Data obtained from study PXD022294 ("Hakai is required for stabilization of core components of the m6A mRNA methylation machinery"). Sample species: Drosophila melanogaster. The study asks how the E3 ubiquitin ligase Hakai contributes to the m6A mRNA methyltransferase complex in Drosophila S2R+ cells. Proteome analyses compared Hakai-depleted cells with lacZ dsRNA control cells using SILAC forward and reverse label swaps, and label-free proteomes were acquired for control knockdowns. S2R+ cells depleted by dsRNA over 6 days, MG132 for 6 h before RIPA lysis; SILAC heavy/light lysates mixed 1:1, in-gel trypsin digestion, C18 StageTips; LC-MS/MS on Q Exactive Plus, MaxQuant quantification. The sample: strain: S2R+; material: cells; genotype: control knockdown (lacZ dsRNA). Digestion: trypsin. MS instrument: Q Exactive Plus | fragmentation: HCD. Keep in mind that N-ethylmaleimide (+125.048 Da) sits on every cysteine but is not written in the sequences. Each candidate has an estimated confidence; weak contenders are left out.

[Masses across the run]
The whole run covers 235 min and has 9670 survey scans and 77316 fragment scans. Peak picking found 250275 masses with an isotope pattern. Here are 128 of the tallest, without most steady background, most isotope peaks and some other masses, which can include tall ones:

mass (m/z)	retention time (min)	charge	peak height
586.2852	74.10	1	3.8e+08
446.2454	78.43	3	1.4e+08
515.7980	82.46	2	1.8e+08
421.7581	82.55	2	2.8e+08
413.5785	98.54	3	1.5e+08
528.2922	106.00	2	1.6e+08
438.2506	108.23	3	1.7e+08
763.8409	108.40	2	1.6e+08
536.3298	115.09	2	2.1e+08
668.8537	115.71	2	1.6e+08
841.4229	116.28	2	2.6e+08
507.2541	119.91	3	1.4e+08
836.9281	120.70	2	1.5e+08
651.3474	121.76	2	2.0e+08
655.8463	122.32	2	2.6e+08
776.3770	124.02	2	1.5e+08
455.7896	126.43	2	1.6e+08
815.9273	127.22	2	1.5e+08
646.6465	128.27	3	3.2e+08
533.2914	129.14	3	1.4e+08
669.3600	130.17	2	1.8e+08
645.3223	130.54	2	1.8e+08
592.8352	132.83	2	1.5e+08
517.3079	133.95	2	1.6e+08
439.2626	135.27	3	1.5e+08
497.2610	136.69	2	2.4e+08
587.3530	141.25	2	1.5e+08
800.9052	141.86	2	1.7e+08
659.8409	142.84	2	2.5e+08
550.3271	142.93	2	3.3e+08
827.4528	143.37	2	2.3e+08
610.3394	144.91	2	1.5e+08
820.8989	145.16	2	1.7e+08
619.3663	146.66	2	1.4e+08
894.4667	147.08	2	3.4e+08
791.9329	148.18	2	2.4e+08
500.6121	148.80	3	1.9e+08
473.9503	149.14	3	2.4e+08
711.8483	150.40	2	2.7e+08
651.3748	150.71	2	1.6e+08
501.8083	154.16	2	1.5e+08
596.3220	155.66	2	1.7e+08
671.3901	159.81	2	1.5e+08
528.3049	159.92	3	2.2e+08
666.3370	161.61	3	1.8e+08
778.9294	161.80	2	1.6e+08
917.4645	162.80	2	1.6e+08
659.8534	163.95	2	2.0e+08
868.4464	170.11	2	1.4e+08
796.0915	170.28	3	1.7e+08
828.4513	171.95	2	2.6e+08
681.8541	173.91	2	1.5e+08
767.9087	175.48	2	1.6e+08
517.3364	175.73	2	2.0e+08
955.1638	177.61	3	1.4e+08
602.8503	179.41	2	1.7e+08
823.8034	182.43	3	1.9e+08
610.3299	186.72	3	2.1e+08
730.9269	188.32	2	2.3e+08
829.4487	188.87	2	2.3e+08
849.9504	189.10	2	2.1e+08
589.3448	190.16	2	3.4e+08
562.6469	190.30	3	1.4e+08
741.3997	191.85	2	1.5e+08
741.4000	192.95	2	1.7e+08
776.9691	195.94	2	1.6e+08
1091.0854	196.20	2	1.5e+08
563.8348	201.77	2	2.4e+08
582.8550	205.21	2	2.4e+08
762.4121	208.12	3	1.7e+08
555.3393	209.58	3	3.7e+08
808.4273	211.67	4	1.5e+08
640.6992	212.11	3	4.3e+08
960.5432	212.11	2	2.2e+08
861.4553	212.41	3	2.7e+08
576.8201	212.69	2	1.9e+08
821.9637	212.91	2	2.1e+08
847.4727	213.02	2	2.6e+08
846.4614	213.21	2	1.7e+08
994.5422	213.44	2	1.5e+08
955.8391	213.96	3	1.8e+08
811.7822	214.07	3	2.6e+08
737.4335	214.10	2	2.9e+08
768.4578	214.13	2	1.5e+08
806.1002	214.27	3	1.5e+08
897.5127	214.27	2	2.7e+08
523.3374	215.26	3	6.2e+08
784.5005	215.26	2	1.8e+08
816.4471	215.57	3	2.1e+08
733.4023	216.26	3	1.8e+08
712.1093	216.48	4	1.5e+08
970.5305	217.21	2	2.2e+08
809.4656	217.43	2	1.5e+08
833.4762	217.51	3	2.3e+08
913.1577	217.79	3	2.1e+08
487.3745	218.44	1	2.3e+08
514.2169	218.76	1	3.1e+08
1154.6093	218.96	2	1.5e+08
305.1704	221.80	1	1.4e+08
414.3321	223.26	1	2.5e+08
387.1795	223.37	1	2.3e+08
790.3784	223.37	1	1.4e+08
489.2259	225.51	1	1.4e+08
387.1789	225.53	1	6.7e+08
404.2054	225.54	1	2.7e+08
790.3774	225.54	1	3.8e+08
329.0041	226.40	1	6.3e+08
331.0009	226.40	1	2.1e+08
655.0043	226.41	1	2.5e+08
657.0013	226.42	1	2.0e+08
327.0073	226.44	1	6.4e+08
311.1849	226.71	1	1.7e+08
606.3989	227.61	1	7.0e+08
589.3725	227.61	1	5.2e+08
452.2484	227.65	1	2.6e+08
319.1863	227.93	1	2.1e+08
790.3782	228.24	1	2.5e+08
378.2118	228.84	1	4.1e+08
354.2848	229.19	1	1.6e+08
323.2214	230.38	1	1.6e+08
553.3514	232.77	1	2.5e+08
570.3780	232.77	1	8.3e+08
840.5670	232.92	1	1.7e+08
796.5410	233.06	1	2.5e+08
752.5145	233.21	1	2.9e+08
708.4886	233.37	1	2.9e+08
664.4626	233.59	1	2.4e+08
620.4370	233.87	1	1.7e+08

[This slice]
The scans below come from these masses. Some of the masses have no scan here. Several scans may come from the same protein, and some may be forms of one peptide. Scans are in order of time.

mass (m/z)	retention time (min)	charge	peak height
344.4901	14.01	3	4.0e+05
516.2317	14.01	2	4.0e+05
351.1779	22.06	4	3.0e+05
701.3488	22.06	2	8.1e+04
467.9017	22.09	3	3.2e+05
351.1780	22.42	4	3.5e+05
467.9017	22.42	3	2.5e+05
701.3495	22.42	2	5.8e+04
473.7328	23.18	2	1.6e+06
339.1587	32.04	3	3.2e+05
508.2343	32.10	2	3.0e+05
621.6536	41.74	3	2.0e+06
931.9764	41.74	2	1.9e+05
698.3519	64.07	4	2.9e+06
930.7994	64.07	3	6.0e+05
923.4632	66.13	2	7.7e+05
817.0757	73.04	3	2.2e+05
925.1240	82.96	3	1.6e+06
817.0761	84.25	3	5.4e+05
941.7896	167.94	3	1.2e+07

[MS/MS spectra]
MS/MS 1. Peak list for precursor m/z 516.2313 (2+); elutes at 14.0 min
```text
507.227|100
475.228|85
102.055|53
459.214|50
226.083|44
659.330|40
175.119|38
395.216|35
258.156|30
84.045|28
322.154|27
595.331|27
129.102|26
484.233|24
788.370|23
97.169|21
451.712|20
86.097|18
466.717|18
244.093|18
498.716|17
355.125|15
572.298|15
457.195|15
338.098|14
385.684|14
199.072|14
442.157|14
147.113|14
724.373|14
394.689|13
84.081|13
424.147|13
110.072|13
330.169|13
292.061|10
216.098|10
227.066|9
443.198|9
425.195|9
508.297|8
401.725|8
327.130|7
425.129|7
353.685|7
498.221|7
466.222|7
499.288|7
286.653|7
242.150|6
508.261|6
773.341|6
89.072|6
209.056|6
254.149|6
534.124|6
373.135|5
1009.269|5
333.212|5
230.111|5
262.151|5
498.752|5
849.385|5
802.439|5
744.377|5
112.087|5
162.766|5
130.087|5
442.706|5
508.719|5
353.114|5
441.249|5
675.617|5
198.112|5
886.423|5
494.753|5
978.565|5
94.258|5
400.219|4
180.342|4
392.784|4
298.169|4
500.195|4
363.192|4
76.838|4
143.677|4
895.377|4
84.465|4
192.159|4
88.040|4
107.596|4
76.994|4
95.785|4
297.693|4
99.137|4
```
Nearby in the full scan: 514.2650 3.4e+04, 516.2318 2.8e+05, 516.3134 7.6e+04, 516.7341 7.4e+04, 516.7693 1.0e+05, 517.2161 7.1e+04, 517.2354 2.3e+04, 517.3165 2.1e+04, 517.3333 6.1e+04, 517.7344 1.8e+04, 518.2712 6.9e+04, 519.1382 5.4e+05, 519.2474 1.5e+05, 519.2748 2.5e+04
Potential peptides: {"ENESLHM(ox)R": "confident, 99%"}
Assigned peaks: {"84.045": "imm(E-H2O)", "86.097": "imm(L/I)", "102.055": "a1+", "110.072": "imm(H)", "112.087": "imm(R-NH3)", "175.119": "y1+", "216.098": "a2+", "226.083": "b2-H2O+", "227.066": "b2-NH3+", "244.093": "b2+", "258.156": "y2-CH4SO+", "286.653": "y4++", "298.169": "y5-CH4SO++", "322.154": "y2+", "330.169": "y5++", "355.125": "b3-H2O+", "373.135": "b3+", "385.684": "y6-H2O++", "394.689": "y6++", "395.216": "y3-CH4SO+", "442.157": "b4-H2O+", "442.706": "y7-H2O++", "443.198": "y7-NH3++", "451.712": "y7++", "459.214": "y3+", "484.233": "prec-CH4SO++", "507.227": "prec-H2O++", "508.297": "y4-CH4SO+", "572.298": "y4+", "595.331": "y5-CH4SO+", "659.330": "y5+", "724.373": "y6-CH4SO+", "788.370": "y6+"}

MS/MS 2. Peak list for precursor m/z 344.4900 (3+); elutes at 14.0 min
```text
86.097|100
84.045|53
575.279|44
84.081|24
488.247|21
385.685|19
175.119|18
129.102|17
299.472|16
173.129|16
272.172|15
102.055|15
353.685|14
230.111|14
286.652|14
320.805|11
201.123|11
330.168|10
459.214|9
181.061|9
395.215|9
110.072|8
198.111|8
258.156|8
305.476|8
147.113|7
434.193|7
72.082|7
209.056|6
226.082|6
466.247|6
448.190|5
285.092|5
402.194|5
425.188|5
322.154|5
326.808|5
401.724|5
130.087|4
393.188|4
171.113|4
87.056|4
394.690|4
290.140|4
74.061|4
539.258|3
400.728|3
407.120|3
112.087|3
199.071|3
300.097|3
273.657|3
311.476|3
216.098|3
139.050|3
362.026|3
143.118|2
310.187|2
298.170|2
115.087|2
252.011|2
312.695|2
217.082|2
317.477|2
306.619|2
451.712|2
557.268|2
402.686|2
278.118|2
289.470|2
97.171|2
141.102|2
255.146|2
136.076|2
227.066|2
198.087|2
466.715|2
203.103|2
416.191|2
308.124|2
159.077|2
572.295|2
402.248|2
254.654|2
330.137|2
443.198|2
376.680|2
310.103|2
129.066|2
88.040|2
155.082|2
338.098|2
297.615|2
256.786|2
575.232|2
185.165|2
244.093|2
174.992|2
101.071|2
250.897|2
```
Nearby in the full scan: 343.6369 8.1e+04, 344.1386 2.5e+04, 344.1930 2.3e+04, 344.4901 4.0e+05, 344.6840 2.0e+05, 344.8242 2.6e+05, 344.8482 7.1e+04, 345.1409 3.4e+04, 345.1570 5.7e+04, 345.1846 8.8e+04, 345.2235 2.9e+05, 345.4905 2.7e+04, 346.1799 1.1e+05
The same neutral mass as scan 1, in a different charge state and at about the same time. Recurring here: that scan's y1+, y2+, y3+, y4+, y4++, y5++, y6++ and y7++.
Potential peptides: {"ENESLHM(ox)R": "confident, 99%"}
Assigned peaks: {"84.045": "imm(E-H2O)", "86.097": "imm(L/I)", "87.056": "imm(N)", "102.055": "a1+", "110.072": "imm(H)", "112.087": "imm(R-NH3)", "175.119": "y1+", "198.111": "y3-CH4SO++", "216.098": "a2+", "226.082": "b2-H2O+", "227.066": "b2-NH3+", "230.111": "y3++", "244.093": "b2+", "254.654": "y4-CH4SO++", "258.156": "y2-CH4SO+", "286.652": "y4++", "298.170": "y5-CH4SO++", "322.154": "y2+", "330.168": "y5++", "385.685": "y6-H2O++", "394.690": "y6++", "395.215": "y3-CH4SO+", "443.198": "y7-NH3++", "451.712": "y7++", "459.214": "y3+", "572.295": "y4+"}

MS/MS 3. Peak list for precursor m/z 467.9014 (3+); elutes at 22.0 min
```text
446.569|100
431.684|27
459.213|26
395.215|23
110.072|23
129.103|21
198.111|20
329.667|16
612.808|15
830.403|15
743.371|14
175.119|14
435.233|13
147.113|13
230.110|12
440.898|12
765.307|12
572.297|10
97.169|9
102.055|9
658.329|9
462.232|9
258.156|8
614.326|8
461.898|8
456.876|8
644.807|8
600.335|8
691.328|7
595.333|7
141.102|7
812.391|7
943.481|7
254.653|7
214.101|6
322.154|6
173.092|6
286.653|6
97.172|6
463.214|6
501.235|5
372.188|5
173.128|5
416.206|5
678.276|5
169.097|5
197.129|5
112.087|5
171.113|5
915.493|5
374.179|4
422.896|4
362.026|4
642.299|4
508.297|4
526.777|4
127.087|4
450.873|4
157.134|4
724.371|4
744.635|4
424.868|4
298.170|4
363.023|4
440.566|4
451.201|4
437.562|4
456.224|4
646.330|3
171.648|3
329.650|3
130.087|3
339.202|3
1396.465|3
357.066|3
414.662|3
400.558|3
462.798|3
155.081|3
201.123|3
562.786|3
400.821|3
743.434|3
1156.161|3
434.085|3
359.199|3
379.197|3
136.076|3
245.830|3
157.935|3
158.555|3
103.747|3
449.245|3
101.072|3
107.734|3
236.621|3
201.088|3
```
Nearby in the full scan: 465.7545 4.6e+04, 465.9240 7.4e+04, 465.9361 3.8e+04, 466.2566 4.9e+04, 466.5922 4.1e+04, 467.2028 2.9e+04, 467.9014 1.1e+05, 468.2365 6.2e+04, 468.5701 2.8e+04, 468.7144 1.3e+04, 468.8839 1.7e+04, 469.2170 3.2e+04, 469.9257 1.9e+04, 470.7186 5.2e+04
Relative to scan 2, the neutral mass is about 370.23 Da heavier. Recurring here: that scan's y1+, y2+, y3+, y3++, y4+ and y4++. Moved by the same mass: scan 2's b2+ to 614.326 (b5+ here).
Potential peptides: {"LTRENESLHM(ox)R": "confident, 99%"}
Assigned peaks: {"102.055": "imm(E)", "110.072": "imm(H)", "112.087": "imm(R-NH3)", "175.119": "y1+", "197.129": "b2-H2O+", "198.111": "y3-CH4SO++", "230.110": "y3++", "254.653": "y4-CH4SO++", "258.156": "y2-CH4SO+", "286.653": "y4++", "322.154": "y2+", "372.188": "b6++", "395.215": "y3-CH4SO+", "446.569": "prec-CH4SO+++", "459.213": "y3+", "461.898": "prec-H2O+++", "462.232": "prec-H2O+++ 13C", "508.297": "y4-CH4SO+", "572.297": "y4+", "595.333": "y5-CH4SO+", "612.808": "y10-CH4SO++", "614.326": "b5+", "642.299": "y5-NH3+", "644.807": "y10++", "724.371": "y6-CH4SO+", "743.371": "b6+", "812.391": "b7-H2O+", "830.403": "b7+", "915.493": "a8+", "943.481": "b8+"}

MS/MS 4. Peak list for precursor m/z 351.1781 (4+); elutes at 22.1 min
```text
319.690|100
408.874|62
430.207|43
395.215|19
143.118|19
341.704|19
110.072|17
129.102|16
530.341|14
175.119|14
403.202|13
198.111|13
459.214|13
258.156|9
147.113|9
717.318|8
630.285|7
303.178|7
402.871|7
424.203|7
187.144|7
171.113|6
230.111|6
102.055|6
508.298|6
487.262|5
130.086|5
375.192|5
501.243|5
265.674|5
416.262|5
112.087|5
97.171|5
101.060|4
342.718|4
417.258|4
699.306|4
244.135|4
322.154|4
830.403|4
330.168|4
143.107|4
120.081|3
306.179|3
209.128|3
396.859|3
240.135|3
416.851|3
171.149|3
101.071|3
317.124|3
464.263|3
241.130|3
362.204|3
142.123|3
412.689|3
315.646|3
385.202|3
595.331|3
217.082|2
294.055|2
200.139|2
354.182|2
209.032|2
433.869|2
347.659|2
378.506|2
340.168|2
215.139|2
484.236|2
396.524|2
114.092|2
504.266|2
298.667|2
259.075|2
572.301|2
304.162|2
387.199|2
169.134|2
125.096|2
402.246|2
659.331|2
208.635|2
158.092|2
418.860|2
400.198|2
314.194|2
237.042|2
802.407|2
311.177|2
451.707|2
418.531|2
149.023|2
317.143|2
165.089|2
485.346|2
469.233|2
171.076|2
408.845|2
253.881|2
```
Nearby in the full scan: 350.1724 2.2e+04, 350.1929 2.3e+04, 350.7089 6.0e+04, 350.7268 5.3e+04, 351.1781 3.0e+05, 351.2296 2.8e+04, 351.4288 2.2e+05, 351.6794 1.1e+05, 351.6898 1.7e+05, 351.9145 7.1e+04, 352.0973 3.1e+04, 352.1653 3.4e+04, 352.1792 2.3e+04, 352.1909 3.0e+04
Same neutral mass as scan 3, in a different charge state and at about the same time. The peaks in common include that scan's b7+, y1+, y2+, y3+, y3++ and y4+.
Potential peptides: {"LTRENESLHM(ox)R": "confident, 99%"}
Assigned peaks: {"102.055": "imm(E)", "110.072": "imm(H)", "112.087": "imm(R-NH3)", "158.092": "y1-NH3+", "175.119": "y1+", "187.144": "a2+", "198.111": "y3-CH4SO++", "215.139": "b2+", "230.111": "y3++", "258.156": "y2-CH4SO+", "322.154": "y2+", "330.168": "y5++", "395.215": "y3-CH4SO+", "396.524": "y9+++", "396.859": "y9+++ 13C", "430.207": "y10+++", "451.707": "y7++", "459.214": "y3+", "508.298": "y4-CH4SO+", "572.301": "y4+", "595.331": "y5-CH4SO+", "659.331": "y5+", "802.407": "a7+", "830.403": "b7+"}

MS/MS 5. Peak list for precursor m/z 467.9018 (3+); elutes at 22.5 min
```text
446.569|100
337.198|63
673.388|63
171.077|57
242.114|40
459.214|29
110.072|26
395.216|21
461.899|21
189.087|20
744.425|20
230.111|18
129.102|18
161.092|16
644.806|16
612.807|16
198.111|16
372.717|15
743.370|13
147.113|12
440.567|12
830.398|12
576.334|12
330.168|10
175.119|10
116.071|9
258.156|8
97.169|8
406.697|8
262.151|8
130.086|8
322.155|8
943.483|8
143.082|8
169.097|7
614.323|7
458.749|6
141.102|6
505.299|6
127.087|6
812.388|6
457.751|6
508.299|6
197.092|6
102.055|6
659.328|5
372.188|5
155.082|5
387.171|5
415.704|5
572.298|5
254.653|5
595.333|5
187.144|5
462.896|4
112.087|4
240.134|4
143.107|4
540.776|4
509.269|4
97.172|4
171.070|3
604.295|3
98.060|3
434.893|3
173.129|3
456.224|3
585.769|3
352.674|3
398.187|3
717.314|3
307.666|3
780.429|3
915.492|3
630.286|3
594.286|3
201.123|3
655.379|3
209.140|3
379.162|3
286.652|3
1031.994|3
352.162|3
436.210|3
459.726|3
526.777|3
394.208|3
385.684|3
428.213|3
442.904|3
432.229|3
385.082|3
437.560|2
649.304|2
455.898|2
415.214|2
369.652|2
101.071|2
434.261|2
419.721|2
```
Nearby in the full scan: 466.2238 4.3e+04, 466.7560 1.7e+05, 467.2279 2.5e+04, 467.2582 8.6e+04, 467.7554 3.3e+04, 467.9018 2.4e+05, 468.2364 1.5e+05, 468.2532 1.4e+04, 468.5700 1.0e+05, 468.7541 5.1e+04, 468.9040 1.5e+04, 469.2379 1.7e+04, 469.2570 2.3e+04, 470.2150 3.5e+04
The same neutral mass as scan 4, in a different charge state and at about the same time. Shared peaks include scan 4's b7+, y1+, y2+, y3+, y3++, y4+, y5+ and y5++.
Potential peptides: {"LTRENESLHM(ox)R": "confident, 99%"}
Assigned peaks: {"102.055": "imm(E)", "110.072": "imm(H)", "112.087": "imm(R-NH3)", "175.119": "y1+", "187.144": "a2+", "198.111": "y3-CH4SO++", "230.111": "y3++", "254.653": "y4-CH4SO++", "258.156": "y2-CH4SO+", "286.652": "y4++", "307.666": "b5++", "322.155": "y2+", "330.168": "y5++", "372.188": "b6++", "385.684": "y6-H2O++", "395.216": "y3-CH4SO+", "398.187": "int(LHM(ox))", "406.697": "b7-H2O++", "415.704": "b7++", "446.569": "prec-CH4SO+++", "459.214": "y3+", "461.899": "prec-H2O+++", "508.299": "y4-CH4SO+", "540.776": "b9++", "572.298": "y4+", "585.769": "y9-NH3++", "594.286": "y9++", "595.333": "y5-CH4SO+", "612.807": "y10-CH4SO++", "614.323": "b5+", "644.806": "y10++", "659.328": "y5+", "743.370": "b6+", "812.388": "b7-H2O+", "830.398": "b7+", "915.492": "a8+", "943.483": "b8+"}
Another precursor seems to contribute: STAPAASTVK (2+), giving y1+ 147.113, b2+ 189.087, b5+ 428.213, y4+ 434.261, y5+ 505.299, y6+ 576.334, y7+ 673.388, y8+ 744.425

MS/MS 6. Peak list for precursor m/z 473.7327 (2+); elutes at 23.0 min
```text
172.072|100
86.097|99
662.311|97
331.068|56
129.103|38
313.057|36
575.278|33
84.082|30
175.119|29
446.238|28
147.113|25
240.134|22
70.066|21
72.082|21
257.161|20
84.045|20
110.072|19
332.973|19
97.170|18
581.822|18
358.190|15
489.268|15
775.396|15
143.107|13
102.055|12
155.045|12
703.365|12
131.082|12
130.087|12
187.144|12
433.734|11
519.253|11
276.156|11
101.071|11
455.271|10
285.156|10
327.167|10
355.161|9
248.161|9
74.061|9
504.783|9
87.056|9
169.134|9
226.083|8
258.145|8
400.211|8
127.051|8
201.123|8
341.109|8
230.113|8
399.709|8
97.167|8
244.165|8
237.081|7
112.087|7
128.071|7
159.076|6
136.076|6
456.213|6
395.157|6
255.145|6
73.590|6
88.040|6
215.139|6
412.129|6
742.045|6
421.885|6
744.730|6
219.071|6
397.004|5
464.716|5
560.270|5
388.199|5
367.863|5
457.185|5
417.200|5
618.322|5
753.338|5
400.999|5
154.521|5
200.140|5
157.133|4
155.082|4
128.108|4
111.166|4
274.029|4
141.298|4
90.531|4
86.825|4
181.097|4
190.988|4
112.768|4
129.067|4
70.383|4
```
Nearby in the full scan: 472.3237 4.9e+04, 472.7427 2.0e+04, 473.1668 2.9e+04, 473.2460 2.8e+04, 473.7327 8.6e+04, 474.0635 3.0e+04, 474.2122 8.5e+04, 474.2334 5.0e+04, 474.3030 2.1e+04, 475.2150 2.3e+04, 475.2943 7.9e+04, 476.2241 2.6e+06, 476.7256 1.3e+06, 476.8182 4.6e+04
Potential peptides: {"GNISESSPR": "confident, 99%"}
Assigned peaks: {"70.066": "imm(P)", "84.045": "imm(E-H2O)", "86.097": "imm(L/I)", "87.056": "imm(N)", "102.055": "imm(E)", "112.087": "imm(R-NH3)", "155.045": "b2-NH3+", "172.072": "b2+", "175.119": "y1+", "255.145": "y2-NH3+", "257.161": "a3+", "285.156": "b3+", "355.161": "b4-NH3+", "388.199": "y7++", "417.200": "int(ISES)", "446.238": "y4+", "575.278": "y5+", "662.311": "y6+", "775.396": "y7+"}

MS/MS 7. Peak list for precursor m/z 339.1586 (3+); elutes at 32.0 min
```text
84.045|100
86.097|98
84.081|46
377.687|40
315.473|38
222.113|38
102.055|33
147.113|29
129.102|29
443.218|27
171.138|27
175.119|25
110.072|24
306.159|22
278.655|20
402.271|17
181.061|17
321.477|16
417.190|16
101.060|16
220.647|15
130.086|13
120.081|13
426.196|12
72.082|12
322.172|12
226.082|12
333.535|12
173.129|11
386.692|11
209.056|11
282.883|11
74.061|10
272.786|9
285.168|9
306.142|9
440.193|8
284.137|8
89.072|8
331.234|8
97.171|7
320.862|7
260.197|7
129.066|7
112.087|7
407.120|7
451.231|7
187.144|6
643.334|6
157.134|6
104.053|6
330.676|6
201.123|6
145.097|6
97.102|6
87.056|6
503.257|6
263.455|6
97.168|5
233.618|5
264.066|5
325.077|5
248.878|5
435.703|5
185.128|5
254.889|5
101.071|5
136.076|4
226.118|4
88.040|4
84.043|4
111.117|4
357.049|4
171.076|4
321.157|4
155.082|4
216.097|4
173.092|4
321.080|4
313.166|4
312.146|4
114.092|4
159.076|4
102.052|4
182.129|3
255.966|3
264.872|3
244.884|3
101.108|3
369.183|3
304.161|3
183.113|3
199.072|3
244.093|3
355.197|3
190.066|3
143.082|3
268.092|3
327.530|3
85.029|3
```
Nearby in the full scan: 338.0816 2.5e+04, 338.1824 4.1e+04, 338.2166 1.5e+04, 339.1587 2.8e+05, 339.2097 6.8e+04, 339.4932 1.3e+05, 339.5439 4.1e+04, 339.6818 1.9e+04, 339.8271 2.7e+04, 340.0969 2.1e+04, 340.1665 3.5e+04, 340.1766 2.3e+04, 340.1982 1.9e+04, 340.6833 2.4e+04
Compared with scan 1, this peptide measures about 15.99 Da lighter. The peaks in common include that scan's b2+ and y1+. Shifted by that mass, divided by the ion's charge: that scan's y2+ to 306.159, y3+ to 443.218, y4++ to 278.655, y5+ to 643.334, y5++ to 322.172.
Potential peptides: {"ENESLHMR": "confident, 99%"}
Assigned peaks: {"84.045": "imm(E-H2O)", "86.097": "imm(L/I)", "87.056": "imm(N)", "102.055": "a1+", "104.053": "imm(M)", "110.072": "imm(H)", "112.087": "imm(R-NH3)", "175.119": "y1+", "216.097": "a2+", "222.113": "y3++", "226.082": "b2-H2O+", "244.093": "b2+", "278.655": "y4++", "306.159": "y2+", "313.166": "y5-H2O++", "322.172": "y5++", "377.687": "y6-H2O++", "386.692": "y6++", "426.196": "y3-NH3+", "443.218": "y3+", "643.334": "y5+"}

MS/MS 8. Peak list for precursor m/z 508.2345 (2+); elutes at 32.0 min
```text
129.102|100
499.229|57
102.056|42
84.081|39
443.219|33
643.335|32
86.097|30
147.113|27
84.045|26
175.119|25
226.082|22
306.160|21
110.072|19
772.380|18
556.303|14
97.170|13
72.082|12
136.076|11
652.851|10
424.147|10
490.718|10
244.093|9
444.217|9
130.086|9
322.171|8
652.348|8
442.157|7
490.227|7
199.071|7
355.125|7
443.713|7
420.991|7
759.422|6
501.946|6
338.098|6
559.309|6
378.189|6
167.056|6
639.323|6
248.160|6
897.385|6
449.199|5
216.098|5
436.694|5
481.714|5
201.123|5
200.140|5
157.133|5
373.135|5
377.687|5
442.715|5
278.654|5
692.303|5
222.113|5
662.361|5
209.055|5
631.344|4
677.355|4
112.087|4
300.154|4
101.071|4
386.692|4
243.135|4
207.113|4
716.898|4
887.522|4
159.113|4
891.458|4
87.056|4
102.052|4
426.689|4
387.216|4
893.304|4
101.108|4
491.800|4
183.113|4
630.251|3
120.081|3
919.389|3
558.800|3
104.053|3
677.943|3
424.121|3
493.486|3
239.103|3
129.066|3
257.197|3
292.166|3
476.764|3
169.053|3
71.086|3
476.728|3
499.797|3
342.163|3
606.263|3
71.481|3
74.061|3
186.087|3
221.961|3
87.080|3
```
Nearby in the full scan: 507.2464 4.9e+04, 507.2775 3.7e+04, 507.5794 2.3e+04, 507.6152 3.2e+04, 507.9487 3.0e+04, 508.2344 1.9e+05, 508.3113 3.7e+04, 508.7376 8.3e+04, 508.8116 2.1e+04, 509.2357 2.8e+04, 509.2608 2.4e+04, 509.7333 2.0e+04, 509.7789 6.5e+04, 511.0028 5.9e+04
Same neutral mass as scan 7, at another charge and at about the same time. The peaks in common include scan 7's b2+, y1+, y2+, y3+, y4++, y5+, y5++ and y6++.
Potential peptides: {"ENESLHMR": "confident, 99%"}
Assigned peaks: {"84.045": "imm(E-H2O)", "86.097": "imm(L/I)", "87.056": "imm(N)", "102.056": "a1+", "104.053": "imm(M)", "110.072": "imm(H)", "112.087": "imm(R-NH3)", "175.119": "y1+", "183.113": "int(SL-H2O)", "201.123": "int(SL)", "216.098": "a2+", "226.082": "b2-H2O+", "244.093": "b2+", "278.654": "y4++", "306.160": "y2+", "322.171": "y5++", "355.125": "b3-H2O+", "373.135": "b3+", "377.687": "y6-H2O++", "386.692": "y6++", "442.157": "b4-H2O+", "443.219": "y3+", "443.713": "y7++", "499.229": "prec-H2O++", "556.303": "y4+", "643.335": "y5+", "692.303": "b6-H2O+", "772.380": "y6+"}

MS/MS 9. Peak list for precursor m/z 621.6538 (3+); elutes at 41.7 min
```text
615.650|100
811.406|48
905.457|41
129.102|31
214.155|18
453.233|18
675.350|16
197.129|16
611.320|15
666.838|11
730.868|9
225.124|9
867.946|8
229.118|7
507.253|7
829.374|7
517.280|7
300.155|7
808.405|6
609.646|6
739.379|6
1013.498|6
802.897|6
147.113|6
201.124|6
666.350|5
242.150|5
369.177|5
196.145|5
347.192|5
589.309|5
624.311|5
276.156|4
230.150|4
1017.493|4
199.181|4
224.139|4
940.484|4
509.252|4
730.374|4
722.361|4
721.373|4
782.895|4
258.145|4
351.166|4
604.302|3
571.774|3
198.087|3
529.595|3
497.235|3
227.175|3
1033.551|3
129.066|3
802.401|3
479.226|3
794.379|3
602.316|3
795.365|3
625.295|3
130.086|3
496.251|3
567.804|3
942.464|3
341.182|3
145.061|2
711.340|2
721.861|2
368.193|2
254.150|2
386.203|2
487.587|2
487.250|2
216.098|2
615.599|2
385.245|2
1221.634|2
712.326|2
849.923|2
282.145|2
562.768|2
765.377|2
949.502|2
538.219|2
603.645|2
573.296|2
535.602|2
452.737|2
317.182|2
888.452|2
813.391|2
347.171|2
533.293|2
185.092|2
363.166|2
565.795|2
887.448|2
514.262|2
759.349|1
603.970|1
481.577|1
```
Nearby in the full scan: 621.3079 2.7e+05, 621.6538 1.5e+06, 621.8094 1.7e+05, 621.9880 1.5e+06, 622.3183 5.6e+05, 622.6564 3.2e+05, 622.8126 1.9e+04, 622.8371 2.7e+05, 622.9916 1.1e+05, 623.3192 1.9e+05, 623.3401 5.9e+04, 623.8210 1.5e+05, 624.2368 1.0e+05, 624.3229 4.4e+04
Potential peptides: {"QLGSQQSTKPSTSSVAEK": "confident, 99%"}
Assigned peaks: {"129.102": "y1-H2O+", "130.086": "y1-NH3+", "145.061": "int(GS)", "147.113": "y1+", "185.092": "int(PS)", "198.087": "int(SQ-H2O)", "214.155": "a2+", "216.098": "int(SQ)", "224.139": "b2-H2O+", "225.124": "b2-NH3+", "230.150": "int(TK)", "242.150": "b2+", "258.145": "y2-H2O+", "276.156": "y2+", "282.145": "b3-NH3+", "300.155": "int(VAE)", "317.182": "int(STK)", "347.192": "y3+", "368.193": "b4-H2O+", "369.177": "b4-NH3+", "386.203": "b4+", "453.233": "y9++", "496.251": "b5-H2O+", "497.235": "b5-NH3+", "514.262": "b5+", "517.280": "y10++", "533.293": "y5+", "567.804": "y11++", "602.316": "y6-H2O+", "611.320": "y12++", "615.650": "prec-H2O+++", "624.311": "b6-H2O+", "625.295": "b6-NH3+", "666.350": "y13-H2O++", "666.838": "y13-NH3++", "675.350": "y13++", "711.340": "b7-H2O+", "712.326": "b7-NH3+", "721.373": "y7+", "730.374": "y14-H2O++", "730.868": "y14-NH3++", "739.379": "y14++", "782.895": "y15++", "802.401": "y16-H2O++", "802.897": "y16-NH3++", "808.405": "y8+", "811.406": "y16++", "849.923": "b17-H2O++", "867.946": "y17++", "887.448": "y9-H2O+", "888.452": "y9-H2O+ 13C", "905.457": "y9+", "940.484": "b9-H2O+", "1033.551": "y10+", "1221.634": "y12+"}

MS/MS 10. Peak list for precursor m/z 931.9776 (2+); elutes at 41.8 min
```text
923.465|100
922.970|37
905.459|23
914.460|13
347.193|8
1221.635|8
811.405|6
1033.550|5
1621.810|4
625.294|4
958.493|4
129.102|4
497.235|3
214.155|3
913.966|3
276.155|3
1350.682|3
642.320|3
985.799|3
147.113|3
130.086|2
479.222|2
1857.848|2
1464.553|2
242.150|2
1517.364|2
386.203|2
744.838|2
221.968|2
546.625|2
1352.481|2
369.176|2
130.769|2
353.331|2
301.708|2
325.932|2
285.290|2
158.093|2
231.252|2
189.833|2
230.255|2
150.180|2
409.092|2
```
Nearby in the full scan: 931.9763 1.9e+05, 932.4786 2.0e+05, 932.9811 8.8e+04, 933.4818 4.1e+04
Same neutral mass as scan 9, in a different charge state and at about the same time. Shared peaks include that scan's b4+, y1+, y2+, y3+, y9+, y10+, y12+ and y16++.
Potential peptides: {"QLGSQQSTKPSTSSVAEK": "fairly confident, 90%"}
Assigned peaks: {"129.102": "y1-H2O+", "130.086": "y1-NH3+", "147.113": "y1+", "214.155": "a2+", "242.150": "b2+", "276.155": "y2+", "347.193": "y3+", "369.176": "b4-NH3+", "386.203": "b4+", "497.235": "b5-NH3+", "625.294": "b6-NH3+", "642.320": "b6+", "811.405": "y16++", "905.459": "y9+", "922.970": "prec-H2O++", "923.465": "prec-NH3++", "958.493": "b9+", "1033.550": "y10+", "1221.635": "y12+", "1621.810": "y16+"}

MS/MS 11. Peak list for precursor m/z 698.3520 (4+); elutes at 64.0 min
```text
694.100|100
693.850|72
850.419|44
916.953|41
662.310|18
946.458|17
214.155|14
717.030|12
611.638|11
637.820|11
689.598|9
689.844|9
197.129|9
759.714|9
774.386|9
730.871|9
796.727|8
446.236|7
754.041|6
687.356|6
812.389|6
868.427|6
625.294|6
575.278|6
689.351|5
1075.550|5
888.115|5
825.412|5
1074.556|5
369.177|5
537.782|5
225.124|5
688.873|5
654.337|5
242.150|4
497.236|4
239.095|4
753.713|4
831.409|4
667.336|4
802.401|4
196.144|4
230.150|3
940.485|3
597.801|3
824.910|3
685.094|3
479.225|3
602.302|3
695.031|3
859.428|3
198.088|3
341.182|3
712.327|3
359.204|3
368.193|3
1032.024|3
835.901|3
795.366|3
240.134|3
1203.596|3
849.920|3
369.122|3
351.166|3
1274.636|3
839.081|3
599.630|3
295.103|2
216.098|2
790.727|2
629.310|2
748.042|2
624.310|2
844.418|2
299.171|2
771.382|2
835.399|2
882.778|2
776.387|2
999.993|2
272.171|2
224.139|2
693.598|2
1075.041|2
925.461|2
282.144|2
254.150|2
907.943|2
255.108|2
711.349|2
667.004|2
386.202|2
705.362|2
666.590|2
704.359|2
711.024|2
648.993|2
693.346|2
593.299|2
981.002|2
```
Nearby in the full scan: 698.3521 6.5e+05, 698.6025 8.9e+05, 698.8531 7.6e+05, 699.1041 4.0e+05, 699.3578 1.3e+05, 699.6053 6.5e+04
Relative to scan 10, the neutral mass is about 927.44 Da heavier. Shared peaks include that scan's b2+ and b4+. Moved by the same mass: scan 10's y1+ to 1074.556 (y10+ here), y2+ to 1203.596 (y11+ here), y3+ to 1274.636 (y12+ here).
Potential peptides: {"QLGSQQSTKPSTSSVAEKGNISESSPR": "confident, 99%"}
Assigned peaks: {"198.088": "int(SQ-H2O)", "214.155": "a2+", "216.098": "int(SQ)", "224.139": "b2-H2O+", "225.124": "b2-NH3+", "230.150": "int(TK)", "242.150": "b2+", "272.171": "y2+", "282.144": "b3-NH3+", "299.171": "b3+", "359.204": "y3+", "368.193": "b4-H2O+", "369.177": "b4-NH3+", "386.202": "b4+", "446.236": "y4+", "497.236": "b5-NH3+", "537.782": "y10++", "575.278": "y5+", "593.299": "y11-H2O++", "602.302": "y11++", "611.638": "y18+++", "624.310": "b6-H2O+", "625.294": "b6-NH3+", "629.310": "y12-NH3++", "637.820": "y12++", "654.337": "y19+++", "662.310": "y6+", "687.356": "y13++", "693.850": "prec-H2O++++", "694.100": "prec-NH3++++", "711.349": "b7-H2O+", "712.327": "b7-NH3+", "717.030": "y21+++", "730.871": "y14++", "759.714": "y22+++", "774.386": "y15++", "802.401": "y23+++", "812.389": "b8-H2O+", "824.910": "y16++", "825.412": "y16++ 13C", "831.409": "y24+++", "849.920": "b17-H2O++", "850.419": "y25+++", "859.428": "y17-H2O++", "868.427": "y17++", "888.115": "y26+++", "907.943": "y18-H2O++", "916.953": "y18++", "940.485": "b9-H2O+", "946.458": "y9+", "981.002": "y19++", "999.993": "b20-NH3++", "1074.556": "y10+", "1075.041": "y21++", "1203.596": "y11+", "1274.636": "y12+"}

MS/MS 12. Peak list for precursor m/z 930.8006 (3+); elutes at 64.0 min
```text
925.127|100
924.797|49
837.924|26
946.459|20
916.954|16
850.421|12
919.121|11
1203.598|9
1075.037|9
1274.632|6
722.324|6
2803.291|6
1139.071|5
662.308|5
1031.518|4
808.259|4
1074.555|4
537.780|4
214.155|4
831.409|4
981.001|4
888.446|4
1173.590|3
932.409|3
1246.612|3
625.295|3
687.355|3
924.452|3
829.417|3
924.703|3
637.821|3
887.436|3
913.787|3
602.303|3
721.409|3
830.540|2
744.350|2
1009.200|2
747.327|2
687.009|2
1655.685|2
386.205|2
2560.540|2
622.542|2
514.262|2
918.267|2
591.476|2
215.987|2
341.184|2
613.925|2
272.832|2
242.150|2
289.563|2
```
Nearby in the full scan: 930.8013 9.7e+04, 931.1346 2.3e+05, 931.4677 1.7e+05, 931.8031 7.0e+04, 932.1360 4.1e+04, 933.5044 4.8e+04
The same neutral mass as scan 11, in a different charge state and at about the same time. The peaks in common include scan 11's y12+, y12++, y13++, y18++, y19++, y21++, y24+++ and y25+++.
Potential peptides: {"QLGSQQSTKPSTSSVAEKGNISESSPR": "confident, 99%"}
Assigned peaks: {"214.155": "a2+", "242.150": "b2+", "386.205": "b4+", "514.262": "b5+", "537.780": "y10++", "602.303": "y11++", "625.295": "b6-NH3+", "637.821": "y12++", "662.308": "y6+", "687.355": "y13++", "831.409": "y24+++", "850.421": "y25+++", "916.954": "y18++", "924.797": "prec-H2O+++", "925.127": "prec-NH3+++", "946.459": "y9+", "981.001": "y19++", "1031.518": "y20++", "1074.555": "y10+", "1075.037": "y21++", "1139.071": "y22++", "1203.598": "y11+", "1246.612": "y24++", "1274.632": "y12+"}

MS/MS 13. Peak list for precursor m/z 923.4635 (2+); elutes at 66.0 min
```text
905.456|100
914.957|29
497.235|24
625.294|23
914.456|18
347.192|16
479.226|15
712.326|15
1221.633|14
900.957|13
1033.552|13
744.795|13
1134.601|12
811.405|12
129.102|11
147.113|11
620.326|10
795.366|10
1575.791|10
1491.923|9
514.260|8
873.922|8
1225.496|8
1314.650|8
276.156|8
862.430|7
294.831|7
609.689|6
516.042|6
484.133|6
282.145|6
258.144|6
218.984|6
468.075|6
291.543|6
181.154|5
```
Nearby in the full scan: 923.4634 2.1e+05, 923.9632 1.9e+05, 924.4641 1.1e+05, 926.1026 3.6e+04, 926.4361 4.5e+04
Compared with scan 9, this peptide measures about 17.03 Da lighter. Shared peaks include that scan's y1+, y2+, y3+, y9+, y10+, y12+ and y16++. Moved by the same mass: that scan's b5+ to 497.235.
Potential peptides: {"(pyro)-QLGSQQSTKPSTSSVAEK": "confident, 99%"}
Assigned peaks: {"129.102": "y1-H2O+", "147.113": "y1+", "258.144": "y2-H2O+", "276.156": "y2+", "282.145": "b3+", "347.192": "y3+", "479.226": "b5-H2O+", "497.235": "b5+", "620.326": "y6+", "625.294": "b6+", "712.326": "b7+", "795.366": "b8-H2O+", "811.405": "y16++", "905.456": "y9+", "914.456": "prec-H2O++", "914.957": "prec-NH3++", "1033.552": "y10+", "1134.601": "y11+", "1221.633": "y12+"}

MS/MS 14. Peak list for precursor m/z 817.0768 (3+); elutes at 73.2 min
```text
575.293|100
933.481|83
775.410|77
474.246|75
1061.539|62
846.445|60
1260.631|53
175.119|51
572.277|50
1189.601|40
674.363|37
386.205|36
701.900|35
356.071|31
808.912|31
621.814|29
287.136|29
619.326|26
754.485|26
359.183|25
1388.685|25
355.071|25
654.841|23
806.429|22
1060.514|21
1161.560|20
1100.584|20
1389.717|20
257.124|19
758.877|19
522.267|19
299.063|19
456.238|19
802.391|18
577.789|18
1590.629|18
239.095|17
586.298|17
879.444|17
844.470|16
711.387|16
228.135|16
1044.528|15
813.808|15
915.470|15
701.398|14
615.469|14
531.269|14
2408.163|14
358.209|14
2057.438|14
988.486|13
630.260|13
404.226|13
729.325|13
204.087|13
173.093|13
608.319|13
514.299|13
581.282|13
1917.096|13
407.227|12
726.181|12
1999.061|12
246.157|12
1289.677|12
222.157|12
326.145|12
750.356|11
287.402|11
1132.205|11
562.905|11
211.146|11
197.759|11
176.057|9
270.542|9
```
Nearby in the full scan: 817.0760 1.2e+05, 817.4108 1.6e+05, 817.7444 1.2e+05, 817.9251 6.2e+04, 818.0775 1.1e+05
Potential peptides: {"TANVKPM(ox)SGSATVQQSATVTPW(ox)R": "leaning, 70%"}
Assigned peaks: {"173.093": "b2+", "175.119": "y1+", "228.135": "int(VQ)", "257.124": "int(QQ)", "287.136": "b3+", "358.209": "a4+", "359.183": "y2-H2O+", "386.205": "b4+", "456.238": "y3-H2O+", "474.246": "y3+", "514.299": "b5+", "522.267": "y9-H2O++", "531.269": "y9++", "572.277": "b12-H2O++", "575.293": "y4+", "581.282": "b12++", "586.298": "y10-H2O++", "621.814": "b13-H2O++", "674.363": "y5+", "750.356": "b15-NH3++", "758.877": "b15++", "775.410": "y6+", "802.391": "b16++", "846.445": "y7+", "915.470": "y8-H2O+", "933.481": "y8+", "988.486": "b20++", "1060.514": "b11+", "1061.539": "y9+", "1161.560": "b12+", "1189.601": "y10+", "1260.631": "b13+", "1388.685": "b14+", "1389.717": "y12+"}

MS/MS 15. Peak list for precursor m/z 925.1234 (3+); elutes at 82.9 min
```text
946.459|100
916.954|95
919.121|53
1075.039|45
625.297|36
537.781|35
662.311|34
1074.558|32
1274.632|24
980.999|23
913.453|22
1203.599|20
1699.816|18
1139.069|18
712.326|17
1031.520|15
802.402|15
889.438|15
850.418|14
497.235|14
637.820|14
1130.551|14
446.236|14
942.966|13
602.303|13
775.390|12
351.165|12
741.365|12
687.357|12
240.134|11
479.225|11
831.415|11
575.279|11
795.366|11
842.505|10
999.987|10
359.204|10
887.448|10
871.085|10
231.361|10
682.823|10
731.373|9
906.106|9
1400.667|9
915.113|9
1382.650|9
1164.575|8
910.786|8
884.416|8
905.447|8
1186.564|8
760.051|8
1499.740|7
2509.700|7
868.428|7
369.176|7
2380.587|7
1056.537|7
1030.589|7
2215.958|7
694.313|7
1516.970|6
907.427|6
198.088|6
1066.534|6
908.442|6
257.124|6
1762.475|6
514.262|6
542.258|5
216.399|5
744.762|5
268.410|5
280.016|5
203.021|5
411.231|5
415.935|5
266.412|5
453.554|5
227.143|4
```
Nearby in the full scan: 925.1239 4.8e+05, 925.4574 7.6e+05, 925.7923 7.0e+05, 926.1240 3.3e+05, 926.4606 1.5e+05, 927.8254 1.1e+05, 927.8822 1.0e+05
Against scan 11, the neutral mass is about 17.03 Da lighter. Shared peaks include that scan's y12+, y12++, y13++, y17++, y18++, y19++, y21++ and y24+++. Shifted by that mass: that scan's b4+ to 369.176.
Potential peptides: {"(pyro)-QLGSQQSTKPSTSSVAEKGNISESSPR": "confident, 99%"}
Assigned peaks: {"257.124": "int(QQ)", "351.165": "b4-H2O+", "359.204": "y3+", "369.176": "b4+", "446.236": "y4+", "479.225": "b5-H2O+", "497.235": "b5+", "537.781": "y10++", "575.279": "y5+", "602.303": "y11++", "625.297": "b6+", "637.820": "y12++", "662.311": "y6+", "687.357": "y13++", "694.313": "b7-H2O+", "712.326": "b7+", "741.365": "b15-H2O++", "775.390": "y7+", "795.366": "b8-H2O+", "831.415": "y24+++", "850.418": "b17++", "868.428": "y17++", "889.438": "y8+", "905.447": "b18-H2O++", "908.442": "y18-NH3++", "916.954": "y18++", "919.121": "prec-H2O+++", "942.966": "b19++", "946.459": "y9+", "980.999": "y19++", "999.987": "b20++", "1031.520": "y20++", "1056.537": "b21++", "1066.534": "y21-NH3++", "1074.558": "y10+", "1075.039": "y21++", "1130.551": "y22-NH3++", "1139.069": "y22++", "1164.575": "b23++", "1186.564": "y11-NH3+", "1203.599": "y11+", "1274.632": "y12+", "1382.650": "b14-H2O+", "1400.667": "b14+", "1499.740": "b15+", "1699.816": "b17+"}

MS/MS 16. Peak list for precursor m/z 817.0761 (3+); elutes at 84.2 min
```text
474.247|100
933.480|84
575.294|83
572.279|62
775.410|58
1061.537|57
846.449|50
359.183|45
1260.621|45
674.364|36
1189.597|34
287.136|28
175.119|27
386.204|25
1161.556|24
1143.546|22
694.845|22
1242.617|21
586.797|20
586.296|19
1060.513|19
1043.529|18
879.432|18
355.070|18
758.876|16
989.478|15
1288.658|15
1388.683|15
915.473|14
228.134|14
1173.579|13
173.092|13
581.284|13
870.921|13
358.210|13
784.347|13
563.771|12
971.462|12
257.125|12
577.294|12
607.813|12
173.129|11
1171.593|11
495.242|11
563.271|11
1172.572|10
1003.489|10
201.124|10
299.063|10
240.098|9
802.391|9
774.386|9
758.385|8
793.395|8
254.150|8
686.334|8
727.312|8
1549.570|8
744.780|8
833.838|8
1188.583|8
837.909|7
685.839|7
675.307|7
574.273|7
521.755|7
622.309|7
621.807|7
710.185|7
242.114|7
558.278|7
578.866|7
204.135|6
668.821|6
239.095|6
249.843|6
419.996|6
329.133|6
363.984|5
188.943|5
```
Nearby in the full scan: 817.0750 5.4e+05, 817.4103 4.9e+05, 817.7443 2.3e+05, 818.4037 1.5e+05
Potential peptides: {"TANVKPM(ox)SGSATVQQSATVTPW(ox)R": "leaning, 70%"}
Assigned peaks: {"173.092": "b2+", "173.129": "int(TV-CO)", "175.119": "y1+", "201.124": "int(TV)", "228.134": "int(VQ)", "257.125": "int(QQ)", "287.136": "b3+", "358.210": "a4+", "359.183": "y2-H2O+", "386.204": "b4+", "474.247": "y3+", "495.242": "b10++", "521.755": "b11-H2O++", "572.279": "b12-H2O++", "575.294": "y4+", "581.284": "b12++", "586.296": "y10-H2O++", "586.797": "y10-H2O++ 13C", "621.807": "b13-H2O++", "622.309": "b13-NH3++", "674.364": "y5+", "685.839": "b14-H2O++", "686.334": "b14-NH3++", "694.845": "b14++", "758.385": "b7+", "758.876": "b15++", "775.410": "y6+", "802.391": "b16++", "837.909": "b17++", "846.449": "y7+", "879.432": "b18-H2O++", "915.473": "y8-H2O+", "933.480": "y8+", "971.462": "b10-H2O+", "989.478": "b10+", "1043.529": "y9-H2O+", "1060.513": "b11+", "1061.537": "y9+", "1143.546": "b12-H2O+", "1161.556": "b12+", "1171.593": "y10-H2O+", "1172.572": "y10-NH3+", "1173.579": "y10-NH3+ 13C", "1189.597": "y10+", "1242.617": "b13-H2O+", "1260.621": "b13+", "1288.658": "y11+", "1388.683": "b14+"}

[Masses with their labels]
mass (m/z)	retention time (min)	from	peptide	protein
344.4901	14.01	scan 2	ENESLHM(ox)R	Mgtor
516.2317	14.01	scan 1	ENESLHM(ox)R	Mgtor
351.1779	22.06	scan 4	LTRENESLHM(ox)R	Mgtor
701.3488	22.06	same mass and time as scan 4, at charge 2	LTRENESLHM(ox)R	Mgtor
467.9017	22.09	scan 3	LTRENESLHM(ox)R	Mgtor
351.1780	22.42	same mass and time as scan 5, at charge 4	LTRENESLHM(ox)R	Mgtor
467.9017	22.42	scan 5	LTRENESLHM(ox)R	Mgtor
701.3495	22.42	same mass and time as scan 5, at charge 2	LTRENESLHM(ox)R	Mgtor
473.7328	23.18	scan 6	GNISESSPR	Mgtor
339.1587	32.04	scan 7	ENESLHMR	Mgtor
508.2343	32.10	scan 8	ENESLHMR	Mgtor
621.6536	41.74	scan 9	QLGSQQSTKPSTSSVAEK	Mgtor
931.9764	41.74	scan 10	QLGSQQSTKPSTSSVAEK	Mgtor
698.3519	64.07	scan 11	QLGSQQSTKPSTSSVAEKGNISESSPR	Mgtor
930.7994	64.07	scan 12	QLGSQQSTKPSTSSVAEKGNISESSPR	Mgtor
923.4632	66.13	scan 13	(pyro)-QLGSQQSTKPSTSSVAEK	Mgtor
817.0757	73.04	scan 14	TANVKPM(ox)SGSATVQQSATVTPW(ox)R (uncertain)	Mgtor, if the peptide is right
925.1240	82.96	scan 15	(pyro)-QLGSQQSTKPSTSSVAEKGNISESSPR	Mgtor
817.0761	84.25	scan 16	TANVKPM(ox)SGSATVQQSATVTPW(ox)R (uncertain)	Mgtor, if the peptide is right
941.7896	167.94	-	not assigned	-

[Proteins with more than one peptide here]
- Scans 1, 2, 3, 4, 5, 6, 7, 8, 9, 10, 11, 12, 13 and 15: 5 peptides of Nucleoprotein TPR (Mgtor, A1Z8P9). These scans cover residues 1605-1615 and 1622-1648 of its 2346 residues. Scans 14 and 16 may belong here too.